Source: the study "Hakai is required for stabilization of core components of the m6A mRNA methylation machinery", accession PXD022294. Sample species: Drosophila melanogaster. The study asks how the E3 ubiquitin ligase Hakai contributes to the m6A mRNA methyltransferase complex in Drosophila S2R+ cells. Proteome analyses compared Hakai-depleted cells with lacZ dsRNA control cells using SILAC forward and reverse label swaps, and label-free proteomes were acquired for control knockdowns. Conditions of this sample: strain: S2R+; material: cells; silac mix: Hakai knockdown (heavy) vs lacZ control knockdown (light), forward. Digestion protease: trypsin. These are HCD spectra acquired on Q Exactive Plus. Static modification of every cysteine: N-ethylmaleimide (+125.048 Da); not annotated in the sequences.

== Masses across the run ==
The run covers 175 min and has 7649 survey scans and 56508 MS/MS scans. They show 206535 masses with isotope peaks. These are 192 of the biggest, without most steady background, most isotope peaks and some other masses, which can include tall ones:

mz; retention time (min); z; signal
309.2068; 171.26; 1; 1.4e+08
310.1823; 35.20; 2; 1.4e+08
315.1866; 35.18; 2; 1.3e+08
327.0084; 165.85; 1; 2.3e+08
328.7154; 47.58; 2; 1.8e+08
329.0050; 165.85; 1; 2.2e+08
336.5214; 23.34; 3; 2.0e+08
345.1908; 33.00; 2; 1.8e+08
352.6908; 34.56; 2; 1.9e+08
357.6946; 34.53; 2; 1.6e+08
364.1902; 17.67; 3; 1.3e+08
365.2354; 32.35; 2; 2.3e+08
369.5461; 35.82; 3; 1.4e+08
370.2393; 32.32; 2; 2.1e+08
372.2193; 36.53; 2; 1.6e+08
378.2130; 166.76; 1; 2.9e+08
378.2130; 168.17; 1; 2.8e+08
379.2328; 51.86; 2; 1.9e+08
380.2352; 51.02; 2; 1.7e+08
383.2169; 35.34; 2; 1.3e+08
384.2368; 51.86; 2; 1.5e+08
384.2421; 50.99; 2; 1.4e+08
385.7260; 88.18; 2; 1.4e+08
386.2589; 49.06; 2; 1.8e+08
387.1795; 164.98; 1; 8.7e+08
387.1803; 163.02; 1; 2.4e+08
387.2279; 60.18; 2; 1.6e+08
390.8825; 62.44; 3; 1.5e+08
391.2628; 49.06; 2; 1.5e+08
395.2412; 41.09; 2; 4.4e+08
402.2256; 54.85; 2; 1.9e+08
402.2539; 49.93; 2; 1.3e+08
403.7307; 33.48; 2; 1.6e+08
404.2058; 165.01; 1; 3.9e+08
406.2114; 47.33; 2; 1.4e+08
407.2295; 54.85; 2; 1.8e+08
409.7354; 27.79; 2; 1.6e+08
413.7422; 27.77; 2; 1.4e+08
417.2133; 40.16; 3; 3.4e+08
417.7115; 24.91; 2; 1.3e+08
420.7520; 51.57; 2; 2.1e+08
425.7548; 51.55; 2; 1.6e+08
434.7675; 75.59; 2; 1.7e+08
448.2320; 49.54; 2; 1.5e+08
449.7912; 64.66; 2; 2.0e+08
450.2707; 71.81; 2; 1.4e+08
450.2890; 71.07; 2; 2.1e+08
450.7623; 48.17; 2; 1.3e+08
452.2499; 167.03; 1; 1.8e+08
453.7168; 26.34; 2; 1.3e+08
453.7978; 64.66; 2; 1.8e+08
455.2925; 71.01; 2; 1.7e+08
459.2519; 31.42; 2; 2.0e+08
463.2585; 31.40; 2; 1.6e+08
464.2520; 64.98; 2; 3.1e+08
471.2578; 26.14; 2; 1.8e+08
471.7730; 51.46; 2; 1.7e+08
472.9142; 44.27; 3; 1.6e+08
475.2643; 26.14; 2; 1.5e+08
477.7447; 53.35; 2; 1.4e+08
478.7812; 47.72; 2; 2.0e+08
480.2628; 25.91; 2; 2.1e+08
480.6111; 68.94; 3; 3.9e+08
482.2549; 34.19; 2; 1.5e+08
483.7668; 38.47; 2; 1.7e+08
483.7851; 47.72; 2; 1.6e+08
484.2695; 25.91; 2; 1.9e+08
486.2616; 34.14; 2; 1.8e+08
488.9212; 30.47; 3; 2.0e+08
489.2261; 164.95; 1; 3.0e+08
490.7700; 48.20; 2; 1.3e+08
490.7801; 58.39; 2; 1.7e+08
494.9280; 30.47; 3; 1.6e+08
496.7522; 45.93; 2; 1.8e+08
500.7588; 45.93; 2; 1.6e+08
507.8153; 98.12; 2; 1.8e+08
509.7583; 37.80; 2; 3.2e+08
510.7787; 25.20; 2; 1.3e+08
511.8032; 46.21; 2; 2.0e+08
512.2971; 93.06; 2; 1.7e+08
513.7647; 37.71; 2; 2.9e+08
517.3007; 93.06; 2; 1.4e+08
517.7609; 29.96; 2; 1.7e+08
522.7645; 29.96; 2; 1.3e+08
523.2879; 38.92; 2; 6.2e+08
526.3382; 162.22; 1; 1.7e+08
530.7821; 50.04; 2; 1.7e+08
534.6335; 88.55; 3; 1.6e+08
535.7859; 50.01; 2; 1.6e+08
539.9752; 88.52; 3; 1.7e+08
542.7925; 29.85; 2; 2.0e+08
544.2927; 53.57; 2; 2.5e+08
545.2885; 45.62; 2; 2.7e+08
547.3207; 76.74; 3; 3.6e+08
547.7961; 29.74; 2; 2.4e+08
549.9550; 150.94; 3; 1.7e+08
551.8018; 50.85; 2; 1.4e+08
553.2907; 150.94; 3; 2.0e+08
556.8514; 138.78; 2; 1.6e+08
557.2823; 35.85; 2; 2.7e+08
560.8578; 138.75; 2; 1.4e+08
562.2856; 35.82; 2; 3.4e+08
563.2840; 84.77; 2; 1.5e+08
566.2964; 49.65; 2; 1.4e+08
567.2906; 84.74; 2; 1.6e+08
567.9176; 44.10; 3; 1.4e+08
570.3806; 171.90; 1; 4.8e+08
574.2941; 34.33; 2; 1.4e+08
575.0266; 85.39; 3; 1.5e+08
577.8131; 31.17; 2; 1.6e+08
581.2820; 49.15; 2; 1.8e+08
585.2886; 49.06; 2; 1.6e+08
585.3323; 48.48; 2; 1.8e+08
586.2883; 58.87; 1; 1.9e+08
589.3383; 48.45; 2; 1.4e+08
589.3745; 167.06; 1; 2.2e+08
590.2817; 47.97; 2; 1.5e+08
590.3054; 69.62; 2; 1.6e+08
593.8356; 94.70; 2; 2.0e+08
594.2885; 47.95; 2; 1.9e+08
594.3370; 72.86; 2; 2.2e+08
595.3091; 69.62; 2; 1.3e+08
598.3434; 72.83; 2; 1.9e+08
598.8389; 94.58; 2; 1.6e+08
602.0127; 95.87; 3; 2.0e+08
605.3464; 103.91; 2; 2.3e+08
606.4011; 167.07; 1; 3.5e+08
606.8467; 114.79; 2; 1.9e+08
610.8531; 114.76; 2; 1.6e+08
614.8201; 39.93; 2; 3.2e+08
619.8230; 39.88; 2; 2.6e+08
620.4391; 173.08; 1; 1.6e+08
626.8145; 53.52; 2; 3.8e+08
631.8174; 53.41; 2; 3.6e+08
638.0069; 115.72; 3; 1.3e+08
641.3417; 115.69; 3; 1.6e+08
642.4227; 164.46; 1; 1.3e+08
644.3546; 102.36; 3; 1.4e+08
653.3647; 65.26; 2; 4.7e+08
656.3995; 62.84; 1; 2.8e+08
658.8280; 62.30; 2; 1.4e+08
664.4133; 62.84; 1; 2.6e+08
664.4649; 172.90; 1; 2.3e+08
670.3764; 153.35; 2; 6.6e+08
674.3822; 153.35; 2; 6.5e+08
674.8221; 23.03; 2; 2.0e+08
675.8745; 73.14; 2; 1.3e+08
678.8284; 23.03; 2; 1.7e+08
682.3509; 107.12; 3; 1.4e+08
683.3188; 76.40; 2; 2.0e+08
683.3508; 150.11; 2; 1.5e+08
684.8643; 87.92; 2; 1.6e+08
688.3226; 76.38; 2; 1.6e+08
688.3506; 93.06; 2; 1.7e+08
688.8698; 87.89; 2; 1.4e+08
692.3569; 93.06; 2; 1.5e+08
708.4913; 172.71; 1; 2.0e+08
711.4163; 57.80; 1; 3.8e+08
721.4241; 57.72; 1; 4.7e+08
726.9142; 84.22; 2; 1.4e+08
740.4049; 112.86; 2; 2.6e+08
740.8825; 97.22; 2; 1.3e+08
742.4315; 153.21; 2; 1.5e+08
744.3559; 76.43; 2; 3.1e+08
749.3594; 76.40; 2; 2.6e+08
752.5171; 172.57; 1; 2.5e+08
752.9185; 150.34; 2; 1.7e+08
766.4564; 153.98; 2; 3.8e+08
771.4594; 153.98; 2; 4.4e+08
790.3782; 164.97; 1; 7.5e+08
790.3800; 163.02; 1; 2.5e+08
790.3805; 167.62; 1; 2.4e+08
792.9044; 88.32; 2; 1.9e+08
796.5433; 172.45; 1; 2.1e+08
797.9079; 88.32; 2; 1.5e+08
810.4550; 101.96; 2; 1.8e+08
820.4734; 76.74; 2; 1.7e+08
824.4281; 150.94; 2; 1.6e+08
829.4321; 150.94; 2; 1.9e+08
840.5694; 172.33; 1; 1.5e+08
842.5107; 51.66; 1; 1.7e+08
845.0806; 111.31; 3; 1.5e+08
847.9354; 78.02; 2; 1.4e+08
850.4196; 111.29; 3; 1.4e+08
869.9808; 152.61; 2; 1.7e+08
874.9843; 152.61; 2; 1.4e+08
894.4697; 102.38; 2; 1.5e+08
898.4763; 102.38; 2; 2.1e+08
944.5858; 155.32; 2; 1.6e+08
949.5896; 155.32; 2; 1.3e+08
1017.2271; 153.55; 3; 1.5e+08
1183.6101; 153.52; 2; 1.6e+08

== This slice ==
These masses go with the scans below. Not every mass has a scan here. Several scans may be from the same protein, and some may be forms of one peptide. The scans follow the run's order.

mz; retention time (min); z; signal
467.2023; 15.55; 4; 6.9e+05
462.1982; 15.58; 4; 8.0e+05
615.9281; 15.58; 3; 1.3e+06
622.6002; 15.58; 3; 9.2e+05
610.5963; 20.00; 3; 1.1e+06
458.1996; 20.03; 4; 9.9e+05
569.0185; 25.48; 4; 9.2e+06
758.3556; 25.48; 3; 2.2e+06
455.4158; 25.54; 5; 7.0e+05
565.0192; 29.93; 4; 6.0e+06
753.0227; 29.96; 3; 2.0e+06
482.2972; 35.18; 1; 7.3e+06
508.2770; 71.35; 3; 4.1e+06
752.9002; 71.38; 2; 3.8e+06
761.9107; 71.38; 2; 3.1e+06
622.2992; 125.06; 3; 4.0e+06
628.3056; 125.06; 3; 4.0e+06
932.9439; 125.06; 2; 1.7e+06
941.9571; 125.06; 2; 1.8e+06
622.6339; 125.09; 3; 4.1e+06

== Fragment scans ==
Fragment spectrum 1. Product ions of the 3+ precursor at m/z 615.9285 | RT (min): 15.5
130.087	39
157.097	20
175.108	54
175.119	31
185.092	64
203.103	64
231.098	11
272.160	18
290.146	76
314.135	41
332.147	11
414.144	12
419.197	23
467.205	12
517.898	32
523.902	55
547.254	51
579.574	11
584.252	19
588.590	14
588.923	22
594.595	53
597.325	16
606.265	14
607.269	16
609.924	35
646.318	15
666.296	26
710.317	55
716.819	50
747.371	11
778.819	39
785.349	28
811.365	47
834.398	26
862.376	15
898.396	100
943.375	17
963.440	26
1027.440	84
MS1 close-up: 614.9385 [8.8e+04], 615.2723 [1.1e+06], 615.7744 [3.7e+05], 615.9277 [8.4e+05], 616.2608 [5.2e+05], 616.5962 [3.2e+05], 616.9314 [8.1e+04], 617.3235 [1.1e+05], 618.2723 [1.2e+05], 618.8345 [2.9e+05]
Interpretation: M(ox)EHTVPSDREDQDDR
Assignment confidence: 90%
From: LD21269p (Dmel\CG7182, Q9VSI1)
Peak identities:
130.087	39	unknown
157.097	20	unknown
175.108	54	unknown
175.119	31	y1
185.092	64	unknown
203.103	64	unknown
231.098	11	unknown
272.160	18	unknown
290.146	76	y2
314.135	41	unknown
332.147	11	unknown
414.144	12	b3
419.197	23	unknown
467.205	12	y7^2+
517.898	32	unknown
523.902	55	y13^3+
547.254	51	unknown
579.574	11	unknown
584.252	19	unknown
588.590	14	unknown
588.923	22	unknown
594.595	53	precursor-CH4SO^3+
597.325	16	unknown
606.265	14	unknown
607.269	16	unknown
609.924	35	precursor-H2O^3+
646.318	15	unknown
666.296	26	y11^2+
710.317	55	unknown
716.819	50	y12^2+
747.371	11	unknown
778.819	39	b13^2+
785.349	28	y13^2+
811.365	47	unknown
834.398	26	unknown
862.376	15	unknown
898.396	100	unknown
943.375	17	unknown
963.440	26	unknown
1027.440	84	unknown

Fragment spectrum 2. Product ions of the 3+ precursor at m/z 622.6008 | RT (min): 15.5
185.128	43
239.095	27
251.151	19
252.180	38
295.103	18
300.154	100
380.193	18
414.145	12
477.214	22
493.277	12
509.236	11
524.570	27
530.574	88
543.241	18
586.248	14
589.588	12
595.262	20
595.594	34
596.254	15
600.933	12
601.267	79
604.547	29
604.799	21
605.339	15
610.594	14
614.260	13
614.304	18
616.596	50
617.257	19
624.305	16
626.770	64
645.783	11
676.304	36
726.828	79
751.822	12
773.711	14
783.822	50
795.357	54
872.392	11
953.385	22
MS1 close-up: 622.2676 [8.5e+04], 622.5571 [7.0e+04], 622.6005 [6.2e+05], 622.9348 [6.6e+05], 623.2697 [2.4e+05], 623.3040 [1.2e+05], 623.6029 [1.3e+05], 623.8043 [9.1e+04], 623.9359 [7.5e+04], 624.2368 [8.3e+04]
Relative to scan 1, this peptide measures about 20.02 Da heavier. The peaks in common include scan 1's b3. Shifted by that mass, divided by the ion's charge: that scan's y7^2+ to 477.21, y11^2+ to 676.30, y12^2+ to 726.83, y13^2+ to 795.36, y13^3+ to 530.57.
Interpretation: M(ox)EHTVPSDR(+10)EDQDDR(+10)
Assignment confidence: 99%
From: LD21269p (Dmel\CG7182, Q9VSI1)
Peak identities:
185.128	43	y1
239.095	27	unknown
251.151	19	unknown
252.180	38	unknown
295.103	18	unknown
300.154	100	y2
380.193	18	unknown
414.145	12	b3
477.214	22	y7^2+
493.277	12	unknown
509.236	11	unknown
524.570	27	unknown
530.574	88	y13^3+
543.241	18	y4
586.248	14	unknown
589.588	12	unknown
595.262	20	unknown
595.594	34	unknown
596.254	15	b5-H2O
600.933	12	unknown
601.267	79	precursor-CH4SO^3+
604.547	29	unknown
604.799	21	unknown
605.339	15	unknown
610.594	14	unknown
614.260	13	b5
614.304	18	unknown
616.596	50	precursor-H2O^3+
617.257	19	unknown
624.305	16	unknown
626.770	64	y10^2+
645.783	11	unknown
676.304	36	y11^2+
726.828	79	y12^2+
751.822	12	unknown
773.711	14	unknown
783.822	50	b13^2+
795.357	54	y13^2+
872.392	11	unknown
953.385	22	unknown

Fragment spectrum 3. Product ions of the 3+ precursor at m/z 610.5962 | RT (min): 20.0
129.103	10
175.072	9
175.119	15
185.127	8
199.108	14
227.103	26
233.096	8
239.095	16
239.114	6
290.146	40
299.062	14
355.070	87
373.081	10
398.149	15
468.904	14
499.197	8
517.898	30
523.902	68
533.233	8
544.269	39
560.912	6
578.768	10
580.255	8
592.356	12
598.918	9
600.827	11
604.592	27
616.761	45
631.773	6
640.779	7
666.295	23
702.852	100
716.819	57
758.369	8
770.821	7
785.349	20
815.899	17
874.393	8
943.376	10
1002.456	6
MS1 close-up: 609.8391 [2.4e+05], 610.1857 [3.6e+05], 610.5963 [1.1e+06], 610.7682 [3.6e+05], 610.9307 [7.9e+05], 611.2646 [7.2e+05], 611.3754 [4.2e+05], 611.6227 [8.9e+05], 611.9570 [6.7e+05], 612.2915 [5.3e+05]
Against scan 1, the neutral mass is about 16.00 Da lighter. The peaks in common include that scan's y1, y2, y11^2+, y12^2+, y13^2+ and y13^3+. Moved by the same mass, divided by the ion's charge: that scan's b3 to 398.15, b13^2+ to 770.82.
Interpretation: MEHTVPSDREDQDDR
Assignment confidence: 99%
From: LD21269p (Dmel\CG7182, Q9VSI1)
Peak identities:
129.103	10	unknown
175.072	9	unknown
175.119	15	y1
185.127	8	unknown
199.108	14	unknown
227.103	26	unknown
233.096	8	a2
239.095	16	unknown
239.114	6	unknown
290.146	40	y2
299.062	14	unknown
355.070	87	unknown
373.081	10	unknown
398.149	15	b3
468.904	14	unknown
499.197	8	b4
517.898	30	unknown
523.902	68	y13^3+
533.233	8	y4
544.269	39	unknown
560.912	6	unknown
578.768	10	unknown
580.255	8	b5-H2O
592.356	12	unknown
598.918	9	unknown
600.827	11	unknown
604.592	27	precursor-H2O^3+
616.761	45	y10^2+
631.773	6	unknown
640.779	7	unknown
666.295	23	y11^2+
702.852	100	unknown
716.819	57	y12^2+
758.369	8	unknown
770.821	7	b13^2+
785.349	20	y13^2+
815.899	17	unknown
874.393	8	unknown
943.376	10	unknown
1002.456	6	unknown

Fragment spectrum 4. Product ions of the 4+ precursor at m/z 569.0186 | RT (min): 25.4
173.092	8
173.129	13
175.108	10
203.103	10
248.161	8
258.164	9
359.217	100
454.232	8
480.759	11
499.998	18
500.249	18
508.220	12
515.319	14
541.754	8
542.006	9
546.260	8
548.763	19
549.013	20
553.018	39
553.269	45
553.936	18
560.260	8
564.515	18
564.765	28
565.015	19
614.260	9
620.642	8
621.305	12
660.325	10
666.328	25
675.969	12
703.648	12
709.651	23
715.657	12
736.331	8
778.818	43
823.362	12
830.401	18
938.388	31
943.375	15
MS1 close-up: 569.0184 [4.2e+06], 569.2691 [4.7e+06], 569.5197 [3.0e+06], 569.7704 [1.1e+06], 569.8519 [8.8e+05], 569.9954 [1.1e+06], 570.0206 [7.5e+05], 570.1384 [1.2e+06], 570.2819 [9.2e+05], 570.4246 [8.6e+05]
Against scan 2, the neutral mass is about 407.26 Da heavier. Recurring here: scan 2's b5. Shifted by that mass, divided by the ion's charge: scan 2's y10^2+ to 830.40 (y14^2+ here), y13^3+ to 666.33 (y17^3+ here).
Interpretation: M(ox)EHTVPSDREDQDDRVVTK
Assignment confidence: 90%
From: LD21269p (Dmel\CG7182, Q9VSI1)
Peak identities:
173.092	8	unknown
173.129	13	unknown
175.108	10	unknown
203.103	10	unknown
248.161	8	y2
258.164	9	unknown
359.217	100	y6^2+
454.232	8	y11^3+
480.759	11	y8^2+
499.998	18	y17^4+
500.249	18	y17^4+ iso1
508.220	12	unknown
515.319	14	unknown
541.754	8	unknown
542.006	9	unknown
546.260	8	unknown
548.763	19	unknown
549.013	20	unknown
553.018	39	precursor-CH4SO^4+
553.269	45	precursor-CH4SO^4+ iso1
553.936	18	y14^3+
560.260	8	unknown
564.515	18	precursor-H2O^4+
564.765	28	precursor-NH3^4+
565.015	19	precursor-NH3^4+ iso1
614.260	9	b5
620.642	8	y16^3+
621.305	12	unknown
660.325	10	unknown
666.328	25	y17^3+
675.969	12	b17^3+
703.648	12	unknown
709.651	23	b18^3+
715.657	12	unknown
736.331	8	unknown
778.818	43	b13^2+
823.362	12	unknown
830.401	18	y14^2+
938.388	31	unknown
943.375	15	unknown

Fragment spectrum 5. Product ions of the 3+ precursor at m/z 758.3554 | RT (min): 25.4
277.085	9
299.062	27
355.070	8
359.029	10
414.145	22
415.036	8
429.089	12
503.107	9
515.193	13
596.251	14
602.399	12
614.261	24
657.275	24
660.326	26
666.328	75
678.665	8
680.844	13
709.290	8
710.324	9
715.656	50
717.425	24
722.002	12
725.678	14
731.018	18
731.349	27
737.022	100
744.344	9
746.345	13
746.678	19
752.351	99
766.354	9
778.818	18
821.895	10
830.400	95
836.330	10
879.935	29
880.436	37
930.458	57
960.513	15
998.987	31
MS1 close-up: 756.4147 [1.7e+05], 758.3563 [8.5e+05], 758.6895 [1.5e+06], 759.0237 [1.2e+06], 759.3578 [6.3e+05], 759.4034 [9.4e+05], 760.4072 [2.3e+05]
The same neutral mass as scan 4, at another charge and at about the same time. Recurring here: that scan's b5, b13^2+, y14^2+ and y17^3+.
Interpretation: M(ox)EHTVPSDREDQDDRVVTK
Assignment confidence: 90%
From: LD21269p (Dmel\CG7182, Q9VSI1)
Peak identities:
277.085	9	b2
299.062	27	unknown
355.070	8	unknown
359.029	10	unknown
414.145	22	b3
415.036	8	unknown
429.089	12	unknown
503.107	9	unknown
515.193	13	b4
596.251	14	b5-H2O
602.399	12	y5
614.261	24	b5
657.275	24	b11^2+
660.326	26	unknown
666.328	75	y17^3+
678.665	8	unknown
680.844	13	y11^2+
709.290	8	unknown
710.324	9	unknown
715.656	50	unknown
717.425	24	y6
722.002	12	unknown
725.678	14	unknown
731.018	18	unknown
731.349	27	unknown
737.022	100	precursor-CH4SO^3+
744.344	9	unknown
746.345	13	unknown
746.678	19	unknown
752.351	99	precursor-H2O^3+
766.354	9	unknown
778.818	18	b13^2+
821.895	10	unknown
830.400	95	y14^2+
836.330	10	b14^2+
879.935	29	y15^2+
880.436	37	y15^2+ iso1
930.458	57	y16^2+
960.513	15	y8
998.987	31	y17^2+

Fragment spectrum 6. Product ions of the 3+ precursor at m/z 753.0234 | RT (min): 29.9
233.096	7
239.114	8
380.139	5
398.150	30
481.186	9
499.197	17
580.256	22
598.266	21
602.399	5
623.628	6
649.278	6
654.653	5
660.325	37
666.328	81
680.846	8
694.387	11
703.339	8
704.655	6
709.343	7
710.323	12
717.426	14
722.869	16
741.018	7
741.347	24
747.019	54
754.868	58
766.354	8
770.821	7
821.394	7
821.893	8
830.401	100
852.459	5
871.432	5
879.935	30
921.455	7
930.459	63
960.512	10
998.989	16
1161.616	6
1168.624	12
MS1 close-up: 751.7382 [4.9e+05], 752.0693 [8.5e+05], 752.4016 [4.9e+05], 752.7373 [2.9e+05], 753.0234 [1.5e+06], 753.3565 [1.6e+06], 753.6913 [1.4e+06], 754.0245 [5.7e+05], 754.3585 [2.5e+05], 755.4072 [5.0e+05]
Against scan 5, this peptide measures about 16.00 Da lighter. Recurring here: that scan's y6, y8, y11^2+, y14^2+, y15^2+, y16^2+, y17^2+ and y17^3+. Shifted by that mass, divided by the ion's charge: that scan's b3 to 398.15, b4 to 499.20, b5 to 598.27, b11^2+ to 649.28, b13^2+ to 770.82.
Interpretation: MEHTVPSDREDQDDRVVTK
Assignment confidence: 90%
From: LD21269p (Dmel\CG7182, Q9VSI1)
Peak identities:
233.096	7	a2
239.114	8	internal-HT
380.139	5	b3-H2O
398.150	30	b3
481.186	9	b4-H2O
499.197	17	b4
580.256	22	b5-H2O
598.266	21	b5
602.399	5	y5
623.628	6	unknown
649.278	6	b11^2+
654.653	5	unknown
660.325	37	unknown
666.328	81	y17^3+
680.846	8	y11^2+
694.387	11	unknown
703.339	8	unknown
704.655	6	unknown
709.343	7	y18^3+
710.323	12	unknown
717.426	14	y6
722.869	16	unknown
741.018	7	unknown
741.347	24	unknown
747.019	54	precursor-H2O^3+
754.868	58	unknown
766.354	8	unknown
770.821	7	b13^2+
821.394	7	y14-H2O^2+
821.893	8	y14-NH3^2+
830.401	100	y14^2+
852.459	5	unknown
871.432	5	unknown
879.935	30	y15^2+
921.455	7	y16-H2O^2+
930.459	63	y16^2+
960.512	10	y8
998.989	16	y17^2+
1161.616	6	unknown
1168.624	12	unknown

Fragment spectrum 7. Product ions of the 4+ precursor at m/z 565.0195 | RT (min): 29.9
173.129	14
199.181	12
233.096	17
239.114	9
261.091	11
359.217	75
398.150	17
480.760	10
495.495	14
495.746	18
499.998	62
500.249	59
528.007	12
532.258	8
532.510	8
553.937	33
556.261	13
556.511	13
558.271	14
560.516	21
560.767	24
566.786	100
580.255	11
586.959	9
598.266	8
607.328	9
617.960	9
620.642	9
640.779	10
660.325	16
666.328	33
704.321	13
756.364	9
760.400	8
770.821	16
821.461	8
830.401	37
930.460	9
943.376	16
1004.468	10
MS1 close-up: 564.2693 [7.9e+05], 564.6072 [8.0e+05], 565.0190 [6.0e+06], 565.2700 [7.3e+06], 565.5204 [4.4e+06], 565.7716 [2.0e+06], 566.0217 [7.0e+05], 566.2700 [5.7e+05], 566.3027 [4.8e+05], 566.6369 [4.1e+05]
The same neutral mass as scan 6, at another charge and at about the same time. Recurring here: that scan's b3, b5, b13^2+, y14^2+, y16^2+ and y17^3+.
Interpretation: MEHTVPSDREDQDDRVVTK
Assignment confidence: 90%
From: LD21269p (Dmel\CG7182, Q9VSI1)
Peak identities:
173.129	14	unknown
199.181	12	unknown
233.096	17	a2
239.114	9	internal-HT
261.091	11	b2
359.217	75	y6^2+
398.150	17	b3
480.760	10	y8^2+
495.495	14	unknown
495.746	18	unknown
499.998	62	y17^4+
500.249	59	y17^4+ iso1
528.007	12	unknown
532.258	8	y18^4+
532.510	8	y18^4+ iso1
553.937	33	y14^3+
556.261	13	unknown
556.511	13	unknown
558.271	14	unknown
560.516	21	precursor-H2O^4+
560.767	24	precursor-NH3^4+
566.786	100	unknown
580.255	11	b5-H2O
586.959	9	y15^3+
598.266	8	b5
607.328	9	unknown
617.960	9	unknown
620.642	9	y16^3+
640.779	10	unknown
660.325	16	unknown
666.328	33	y17^3+
704.321	13	b18^3+
756.364	9	unknown
760.400	8	unknown
770.821	16	b13^2+
821.461	8	unknown
830.401	37	y14^2+
930.460	9	y16^2+
943.376	16	unknown
1004.468	10	unknown

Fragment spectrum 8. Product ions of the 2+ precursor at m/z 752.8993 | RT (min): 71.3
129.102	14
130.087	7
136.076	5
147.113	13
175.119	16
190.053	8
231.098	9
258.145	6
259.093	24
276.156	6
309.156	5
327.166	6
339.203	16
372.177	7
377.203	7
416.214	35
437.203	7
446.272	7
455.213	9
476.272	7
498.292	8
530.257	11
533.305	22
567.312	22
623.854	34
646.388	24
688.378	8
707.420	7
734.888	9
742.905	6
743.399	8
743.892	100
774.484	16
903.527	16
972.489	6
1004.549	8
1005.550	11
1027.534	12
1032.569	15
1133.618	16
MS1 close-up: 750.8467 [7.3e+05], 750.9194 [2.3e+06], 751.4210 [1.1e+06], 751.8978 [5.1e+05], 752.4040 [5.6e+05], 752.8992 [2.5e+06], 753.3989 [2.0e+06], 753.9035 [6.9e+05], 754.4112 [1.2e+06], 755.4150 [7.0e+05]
Interpretation: EELTEEKLSSALR
Assignment confidence: 99%
From: LD21269p (Dmel\CG7182, Q9VSI1)
Peak identities:
129.102	14	unknown
130.087	7	unknown
136.076	5	unknown
147.113	13	unknown
175.119	16	y1
190.053	8	unknown
231.098	9	a2
258.145	6	internal-EK
259.093	24	b2
276.156	6	unknown
309.156	5	unknown
327.166	6	unknown
339.203	16	unknown
372.177	7	b3
377.203	7	unknown
416.214	35	unknown
437.203	7	unknown
446.272	7	y4
455.213	9	b4-H2O
476.272	7	unknown
498.292	8	unknown
530.257	11	unknown
533.305	22	y5
567.312	22	y10^2+
623.854	34	y11^2+
646.388	24	y6
688.378	8	y12^2+
707.420	7	unknown
734.888	9	unknown
742.905	6	unknown
743.399	8	unknown
743.892	100	precursor-H2O^2+
774.484	16	y7
903.527	16	y8
972.489	6	b8
1004.549	8	unknown
1005.550	11	unknown
1027.534	12	unknown
1032.569	15	y9
1133.618	16	y10

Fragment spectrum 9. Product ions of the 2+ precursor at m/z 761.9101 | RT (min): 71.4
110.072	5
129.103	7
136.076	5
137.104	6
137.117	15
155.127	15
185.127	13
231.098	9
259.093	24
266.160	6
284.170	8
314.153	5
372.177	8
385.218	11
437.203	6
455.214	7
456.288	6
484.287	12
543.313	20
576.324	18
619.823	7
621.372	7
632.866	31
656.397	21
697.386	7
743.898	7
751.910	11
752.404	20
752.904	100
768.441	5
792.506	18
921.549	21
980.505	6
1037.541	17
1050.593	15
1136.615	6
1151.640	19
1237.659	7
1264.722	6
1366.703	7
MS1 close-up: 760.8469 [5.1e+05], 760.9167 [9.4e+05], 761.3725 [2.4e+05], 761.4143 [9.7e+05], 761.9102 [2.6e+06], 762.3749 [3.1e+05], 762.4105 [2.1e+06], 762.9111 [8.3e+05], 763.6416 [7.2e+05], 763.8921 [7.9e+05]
Against scan 8, this peptide measures about 18.02 Da heavier. Recurring here: scan 8's b2 and b3. Moved by the same mass, divided by the ion's charge: scan 8's y7 to 792.51, y8 to 921.55, y9 to 1050.59, y10 to 1151.64, y10^2+ to 576.32.
Interpretation: EELTEEK(+8)LSSALR(+10)
Assignment confidence: 99%
From: LD21269p (Dmel\CG7182, Q9VSI1)
Peak identities:
110.072	5	unknown
129.103	7	unknown
136.076	5	unknown
137.104	6	unknown
137.117	15	unknown
155.127	15	unknown
185.127	13	y1
231.098	9	a2
259.093	24	b2
266.160	6	internal-EK(+8)
284.170	8	unknown
314.153	5	unknown
372.177	8	b3
385.218	11	unknown
437.203	6	unknown
455.214	7	b4-H2O
456.288	6	unknown
484.287	12	unknown
543.313	20	y5
576.324	18	y10^2+
619.823	7	unknown
621.372	7	unknown
632.866	31	y11^2+
656.397	21	y6
697.386	7	y12^2+
743.898	7	unknown
751.910	11	unknown
752.404	20	unknown
752.904	100	precursor-H2O^2+
768.441	5	unknown
792.506	18	y7
921.549	21	y8
980.505	6	b8
1037.541	17	unknown
1050.593	15	y9
1136.615	6	unknown
1151.640	19	y10
1237.659	7	unknown
1264.722	6	y11
1366.703	7	unknown

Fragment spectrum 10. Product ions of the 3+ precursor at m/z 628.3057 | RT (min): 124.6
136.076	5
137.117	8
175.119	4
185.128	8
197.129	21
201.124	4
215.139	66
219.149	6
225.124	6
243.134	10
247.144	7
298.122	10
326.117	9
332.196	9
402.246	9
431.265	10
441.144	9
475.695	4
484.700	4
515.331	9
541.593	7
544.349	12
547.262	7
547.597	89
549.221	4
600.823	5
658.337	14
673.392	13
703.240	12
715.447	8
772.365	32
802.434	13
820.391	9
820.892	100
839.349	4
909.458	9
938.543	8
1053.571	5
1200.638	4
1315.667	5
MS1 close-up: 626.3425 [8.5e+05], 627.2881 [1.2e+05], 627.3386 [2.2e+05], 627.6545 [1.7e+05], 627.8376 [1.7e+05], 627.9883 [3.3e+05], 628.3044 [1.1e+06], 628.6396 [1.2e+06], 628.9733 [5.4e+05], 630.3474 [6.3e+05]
Interpretation: EIPCDFDK(+8)EELVFR(+10)
Assignment confidence: 99%
From: LD21269p (Dmel\CG7182, Q9VSI1)
Peak identities:
136.076	5	unknown
137.117	8	unknown
175.119	4	unknown
185.128	8	y1
197.129	21	unknown
201.124	4	unknown
215.139	66	a2
219.149	6	internal-VF-CO
225.124	6	b2-H2O
243.134	10	b2
247.144	7	internal-VF
298.122	10	internal-PC-CO
326.117	9	internal-PC
332.196	9	y2
402.246	9	unknown
431.265	10	y3
441.144	9	internal-PCD
475.695	4	unknown
484.700	4	unknown
515.331	9	unknown
541.593	7	unknown
544.349	12	y4
547.262	7	unknown
547.597	89	y12^3+
549.221	4	unknown
600.823	5	y9^2+
658.337	14	y10^2+
673.392	13	y5
703.240	12	internal-PCDFD
715.447	8	unknown
772.365	32	y11^2+
802.434	13	y6
820.391	9	unknown
820.892	100	y12^2+
839.349	4	internal-PCDFDK(+8)
909.458	9	unknown
938.543	8	y7
1053.571	5	y8
1200.638	4	y9
1315.667	5	y10

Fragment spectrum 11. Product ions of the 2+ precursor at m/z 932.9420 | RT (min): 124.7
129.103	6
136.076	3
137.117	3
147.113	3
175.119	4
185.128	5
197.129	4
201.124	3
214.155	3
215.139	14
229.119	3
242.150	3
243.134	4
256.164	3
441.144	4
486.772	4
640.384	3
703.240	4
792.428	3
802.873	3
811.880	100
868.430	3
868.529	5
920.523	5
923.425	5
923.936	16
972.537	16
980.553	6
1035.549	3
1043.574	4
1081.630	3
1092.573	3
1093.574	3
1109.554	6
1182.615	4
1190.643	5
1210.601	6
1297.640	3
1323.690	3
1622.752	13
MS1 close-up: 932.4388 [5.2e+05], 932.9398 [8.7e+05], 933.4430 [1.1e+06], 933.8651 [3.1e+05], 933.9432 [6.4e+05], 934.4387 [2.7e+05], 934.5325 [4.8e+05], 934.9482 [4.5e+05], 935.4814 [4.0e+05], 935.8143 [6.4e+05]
Compared with scan 10, this peptide measures about 18.03 Da lighter. Recurring here: that scan's b2. Shifted by that mass, divided by the ion's charge: scan 10's y7 to 920.52, y8 to 1035.55, y9 to 1182.62, y10 to 1297.64, y12^2+ to 811.88.
Interpretation: EIPCDFDKEELVFR
Assignment confidence: 99%
From: LD21269p (Dmel\CG7182, Q9VSI1)
Peak identities:
129.103	6	unknown
136.076	3	unknown
137.117	3	unknown
147.113	3	unknown
175.119	4	y1
185.128	5	unknown
197.129	4	unknown
201.124	3	unknown
214.155	3	unknown
215.139	14	a2
229.119	3	unknown
242.150	3	unknown
243.134	4	b2
256.164	3	unknown
441.144	4	internal-PCD
486.772	4	unknown
640.384	3	unknown
703.240	4	internal-PCDFD
792.428	3	y6
802.873	3	y12-H2O^2+
811.880	100	y12^2+
868.430	3	y13^2+
868.529	5	unknown
920.523	5	y7
923.425	5	unknown
923.936	16	precursor-H2O^2+
972.537	16	unknown
980.553	6	unknown
1035.549	3	y8
1043.574	4	unknown
1081.630	3	unknown
1092.573	3	unknown
1093.574	3	unknown
1109.554	6	unknown
1182.615	4	y9
1190.643	5	unknown
1210.601	6	unknown
1297.640	3	y10
1323.690	3	unknown
1622.752	13	y12

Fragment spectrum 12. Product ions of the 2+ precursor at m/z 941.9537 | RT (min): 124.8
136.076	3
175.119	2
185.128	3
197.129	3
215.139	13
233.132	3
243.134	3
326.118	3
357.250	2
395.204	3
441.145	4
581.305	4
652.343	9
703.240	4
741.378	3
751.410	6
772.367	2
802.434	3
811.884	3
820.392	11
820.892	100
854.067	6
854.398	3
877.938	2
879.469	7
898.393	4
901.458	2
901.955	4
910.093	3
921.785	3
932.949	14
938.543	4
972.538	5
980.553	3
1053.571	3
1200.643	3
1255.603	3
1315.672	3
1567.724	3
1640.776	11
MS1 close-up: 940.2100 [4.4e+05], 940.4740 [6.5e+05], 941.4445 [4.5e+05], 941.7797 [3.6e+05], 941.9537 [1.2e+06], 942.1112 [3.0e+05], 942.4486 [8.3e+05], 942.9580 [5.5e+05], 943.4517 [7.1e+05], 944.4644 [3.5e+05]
Same neutral mass as scan 10, in a different charge state and at about the same time. Recurring here: that scan's y1, y6, y7, y8, y9, y10, y11^2+ and y12^2+.
Interpretation: EIPCDFDK(+8)EELVFR(+10)
Assignment confidence: 99%
From: LD21269p (Dmel\CG7182, Q9VSI1)
Peak identities:
136.076	3	unknown
175.119	2	unknown
185.128	3	y1
197.129	3	unknown
215.139	13	a2
233.132	3	unknown
243.134	3	b2
326.118	3	internal-PC
357.250	2	unknown
395.204	3	internal-K(+8)EE
441.145	4	internal-PCD
581.305	4	unknown
652.343	9	unknown
703.240	4	internal-PCDFD
741.378	3	unknown
751.410	6	unknown
772.367	2	y11^2+
802.434	3	y6
811.884	3	y12-H2O^2+
820.392	11	unknown
820.892	100	y12^2+
854.067	6	unknown
854.398	3	unknown
877.938	2	unknown
879.469	7	unknown
898.393	4	unknown
901.458	2	unknown
901.955	4	unknown
910.093	3	unknown
921.785	3	unknown
932.949	14	precursor-H2O^2+
938.543	4	y7
972.538	5	unknown
980.553	3	unknown
1053.571	3	y8
1200.643	3	y9
1255.603	3	unknown
1315.672	3	y10
1567.724	3	unknown
1640.776	11	y12

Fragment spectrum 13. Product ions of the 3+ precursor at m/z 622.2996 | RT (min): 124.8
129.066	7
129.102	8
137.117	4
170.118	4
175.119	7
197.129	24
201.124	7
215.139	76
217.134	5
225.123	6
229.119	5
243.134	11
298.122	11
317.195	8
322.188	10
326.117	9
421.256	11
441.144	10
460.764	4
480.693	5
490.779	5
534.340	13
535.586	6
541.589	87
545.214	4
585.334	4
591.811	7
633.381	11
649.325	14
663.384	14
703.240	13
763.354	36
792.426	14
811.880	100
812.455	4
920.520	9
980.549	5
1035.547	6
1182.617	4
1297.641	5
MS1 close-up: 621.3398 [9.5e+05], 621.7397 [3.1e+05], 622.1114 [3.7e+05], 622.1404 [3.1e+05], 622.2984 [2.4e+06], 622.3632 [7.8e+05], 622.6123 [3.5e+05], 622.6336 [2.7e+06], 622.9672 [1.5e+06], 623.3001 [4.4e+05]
Same neutral mass as scan 11, in a different charge state and at about the same time. Shared peaks include scan 11's b2, y1, y6, y7, y8, y9, y10 and y12^2+.
Interpretation: EIPCDFDKEELVFR
Assignment confidence: 99%
From: LD21269p (Dmel\CG7182, Q9VSI1)
Peak identities:
129.066	7	unknown
129.102	8	unknown
137.117	4	unknown
170.118	4	unknown
175.119	7	y1
197.129	24	unknown
201.124	7	unknown
215.139	76	a2
217.134	5	unknown
225.123	6	b2-H2O
229.119	5	unknown
243.134	11	b2
298.122	11	internal-PC-CO
317.195	8	unknown
322.188	10	y2
326.117	9	internal-PC
421.256	11	y3
441.144	10	internal-PCD
460.764	4	y7^2+
480.693	5	unknown
490.779	5	unknown
534.340	13	y4
535.586	6	unknown
541.589	87	y12^3+
545.214	4	unknown
585.334	4	unknown
591.811	7	y9^2+
633.381	11	unknown
649.325	14	y10^2+
663.384	14	y5
703.240	13	internal-PCDFD
763.354	36	y11^2+
792.426	14	y6
811.880	100	y12^2+
812.455	4	unknown
920.520	9	y7
980.549	5	unknown
1035.547	6	y8
1182.617	4	y9
1297.641	5	y10

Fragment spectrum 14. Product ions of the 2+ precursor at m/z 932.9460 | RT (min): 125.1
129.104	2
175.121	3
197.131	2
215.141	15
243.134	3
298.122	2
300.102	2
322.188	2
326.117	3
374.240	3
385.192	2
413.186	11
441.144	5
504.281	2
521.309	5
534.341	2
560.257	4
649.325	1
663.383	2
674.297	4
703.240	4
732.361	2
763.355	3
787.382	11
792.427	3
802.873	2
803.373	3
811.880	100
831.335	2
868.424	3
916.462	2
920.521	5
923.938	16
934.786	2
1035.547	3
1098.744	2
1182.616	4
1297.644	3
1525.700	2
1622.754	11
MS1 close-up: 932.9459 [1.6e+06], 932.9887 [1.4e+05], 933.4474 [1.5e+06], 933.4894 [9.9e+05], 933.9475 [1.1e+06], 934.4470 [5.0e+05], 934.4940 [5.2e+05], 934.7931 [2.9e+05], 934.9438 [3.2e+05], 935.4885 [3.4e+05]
The same neutral mass as scan 13, in a different charge state and at about the same time. The peaks in common include that scan's y6, y7, y8, y9, y10, y10^2+, y11^2+ and y12^2+.
Interpretation: EIPCDFDKEELVFR
Assignment confidence: 99%
From: LD21269p (Dmel\CG7182, Q9VSI1)
Peak identities:
129.104	2	unknown
175.121	3	y1
197.131	2	unknown
215.141	15	a2
243.134	3	b2
298.122	2	internal-PC-CO
300.102	2	unknown
322.188	2	y2
326.117	3	internal-PC
374.240	3	unknown
385.192	2	unknown
413.186	11	unknown
441.144	5	internal-PCD
504.281	2	unknown
521.309	5	unknown
534.341	2	y4
560.257	4	unknown
649.325	1	y10^2+
663.383	2	y5
674.297	4	unknown
703.240	4	internal-PCDFD
732.361	2	unknown
763.355	3	y11^2+
787.382	11	unknown
792.427	3	y6
802.873	2	y12-H2O^2+
803.373	3	y12-NH3^2+
811.880	100	y12^2+
831.335	2	internal-PCDFDK
868.424	3	y13^2+
916.462	2	unknown
920.521	5	y7
923.938	16	precursor-H2O^2+
934.786	2	unknown
1035.547	3	y8
1098.744	2	unknown
1182.616	4	y9
1297.644	3	y10
1525.700	2	y11
1622.754	11	y12

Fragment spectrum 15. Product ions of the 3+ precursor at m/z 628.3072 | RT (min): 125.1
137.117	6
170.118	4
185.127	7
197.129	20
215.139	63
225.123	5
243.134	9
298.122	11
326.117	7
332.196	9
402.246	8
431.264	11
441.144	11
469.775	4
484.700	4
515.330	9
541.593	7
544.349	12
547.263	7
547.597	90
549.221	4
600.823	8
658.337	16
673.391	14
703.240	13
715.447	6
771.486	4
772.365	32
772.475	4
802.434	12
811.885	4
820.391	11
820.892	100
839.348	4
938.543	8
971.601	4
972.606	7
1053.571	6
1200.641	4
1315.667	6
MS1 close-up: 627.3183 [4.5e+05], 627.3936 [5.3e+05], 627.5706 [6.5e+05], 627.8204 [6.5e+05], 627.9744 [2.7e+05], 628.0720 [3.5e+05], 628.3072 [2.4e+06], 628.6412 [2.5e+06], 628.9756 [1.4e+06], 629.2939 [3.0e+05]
Same precursor as scan 10 and at about the same time. The peaks in common include that scan's y8, y9, y9^2+, y10, y10^2+, y11^2+, y12^2+ and y12^3+.
Interpretation: EIPCDFDK(+8)EELVFR(+10)
Assignment confidence: 99%
From: LD21269p (Dmel\CG7182, Q9VSI1)
Peak identities:
137.117	6	unknown
170.118	4	unknown
185.127	7	y1
197.129	20	unknown
215.139	63	a2
225.123	5	b2-H2O
243.134	9	b2
298.122	11	internal-PC-CO
326.117	7	internal-PC
332.196	9	y2
402.246	8	unknown
431.264	11	y3
441.144	11	internal-PCD
469.775	4	y7^2+
484.700	4	unknown
515.330	9	unknown
541.593	7	unknown
544.349	12	y4
547.263	7	unknown
547.597	90	y12^3+
549.221	4	unknown
600.823	8	y9^2+
658.337	16	y10^2+
673.391	14	y5
703.240	13	internal-PCDFD
715.447	6	unknown
771.486	4	unknown
772.365	32	y11^2+
772.475	4	unknown
802.434	12	y6
811.885	4	y12-H2O^2+
820.391	11	unknown
820.892	100	y12^2+
839.348	4	internal-PCDFDK(+8)
938.543	8	y7
971.601	4	unknown
972.606	7	unknown
1053.571	6	y8
1200.641	4	y9
1315.667	6	y10

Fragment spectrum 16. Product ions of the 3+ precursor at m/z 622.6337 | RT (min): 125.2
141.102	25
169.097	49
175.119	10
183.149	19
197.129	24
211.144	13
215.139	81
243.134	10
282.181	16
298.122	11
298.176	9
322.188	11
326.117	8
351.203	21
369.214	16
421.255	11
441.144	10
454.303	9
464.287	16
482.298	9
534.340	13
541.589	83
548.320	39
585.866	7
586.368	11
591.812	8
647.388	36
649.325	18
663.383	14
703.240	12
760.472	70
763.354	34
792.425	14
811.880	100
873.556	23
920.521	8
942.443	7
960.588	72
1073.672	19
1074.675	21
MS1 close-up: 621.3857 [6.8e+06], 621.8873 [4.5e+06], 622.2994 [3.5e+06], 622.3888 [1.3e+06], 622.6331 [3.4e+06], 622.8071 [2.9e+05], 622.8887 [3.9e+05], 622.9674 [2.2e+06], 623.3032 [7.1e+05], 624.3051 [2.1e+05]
Interpretation: EIPCDFDKEELVFR picked at isotope +1
Assignment confidence: 99%
From: LD21269p (Dmel\CG7182, Q9VSI1)
Peak identities:
141.102	25	unknown
169.097	49	unknown
175.119	10	y1
183.149	19	unknown
197.129	24	unknown
211.144	13	unknown
215.139	81	a2
243.134	10	b2
282.181	16	unknown
298.122	11	unknown
298.176	9	unknown
322.188	11	y2
326.117	8	unknown
351.203	21	unknown
369.214	16	unknown
421.255	11	y3
441.144	10	internal-PCD
454.303	9	unknown
464.287	16	unknown
482.298	9	unknown
534.340	13	y4
541.589	83	y12^3+
548.320	39	unknown
585.866	7	unknown
586.368	11	unknown
591.812	8	y9^2+
647.388	36	unknown
649.325	18	y10^2+
663.383	14	y5
703.240	12	internal-PCDFD
760.472	70	unknown
763.354	34	y11^2+
792.425	14	y6
811.880	100	y12^2+
873.556	23	unknown
920.521	8	y7
942.443	7	unknown
960.588	72	unknown
1073.672	19	unknown
1074.675	21	unknown

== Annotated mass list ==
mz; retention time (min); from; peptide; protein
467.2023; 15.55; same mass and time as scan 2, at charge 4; M(ox)EHTVPSDR(+10)EDQDDR(+10); LD21269p (Q9VSI1)
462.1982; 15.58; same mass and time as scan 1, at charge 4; M(ox)EHTVPSDREDQDDR; LD21269p (Q9VSI1)
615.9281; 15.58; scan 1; M(ox)EHTVPSDREDQDDR; LD21269p (Q9VSI1)
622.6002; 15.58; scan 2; M(ox)EHTVPSDR(+10)EDQDDR(+10); LD21269p (Q9VSI1)
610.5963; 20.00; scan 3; MEHTVPSDREDQDDR; LD21269p (Q9VSI1)
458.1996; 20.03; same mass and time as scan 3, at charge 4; MEHTVPSDREDQDDR; LD21269p (Q9VSI1)
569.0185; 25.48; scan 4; M(ox)EHTVPSDREDQDDRVVTK; LD21269p (Q9VSI1)
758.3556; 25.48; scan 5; M(ox)EHTVPSDREDQDDRVVTK; LD21269p (Q9VSI1)
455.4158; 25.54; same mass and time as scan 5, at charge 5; M(ox)EHTVPSDREDQDDRVVTK; LD21269p (Q9VSI1)
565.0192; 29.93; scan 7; MEHTVPSDREDQDDRVVTK; LD21269p (Q9VSI1)
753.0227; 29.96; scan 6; MEHTVPSDREDQDDRVVTK; LD21269p (Q9VSI1)
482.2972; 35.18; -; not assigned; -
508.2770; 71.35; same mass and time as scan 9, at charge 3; EELTEEK(+8)LSSALR(+10); LD21269p (Q9VSI1)
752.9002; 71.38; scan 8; EELTEEKLSSALR; LD21269p (Q9VSI1)
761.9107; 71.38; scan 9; EELTEEK(+8)LSSALR(+10); LD21269p (Q9VSI1)
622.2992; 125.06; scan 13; EIPCDFDKEELVFR; LD21269p (Q9VSI1)
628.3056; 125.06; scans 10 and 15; EIPCDFDK(+8)EELVFR(+10); LD21269p (Q9VSI1)
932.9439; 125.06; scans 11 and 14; EIPCDFDKEELVFR; LD21269p (Q9VSI1)
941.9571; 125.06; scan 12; EIPCDFDK(+8)EELVFR(+10); LD21269p (Q9VSI1)
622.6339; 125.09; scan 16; EIPCDFDKEELVFR picked at isotope +1; LD21269p (Q9VSI1)

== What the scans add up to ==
- Scans 1, 2, 3, 4, 5, 6, 7, 8, 9, 10, 11, 12, 13, 14, 15 and 16: 4 peptides of LD21269p (Dmel\CG7182, Q9VSI1). These scans cover residues 78-123 of its 513 residues.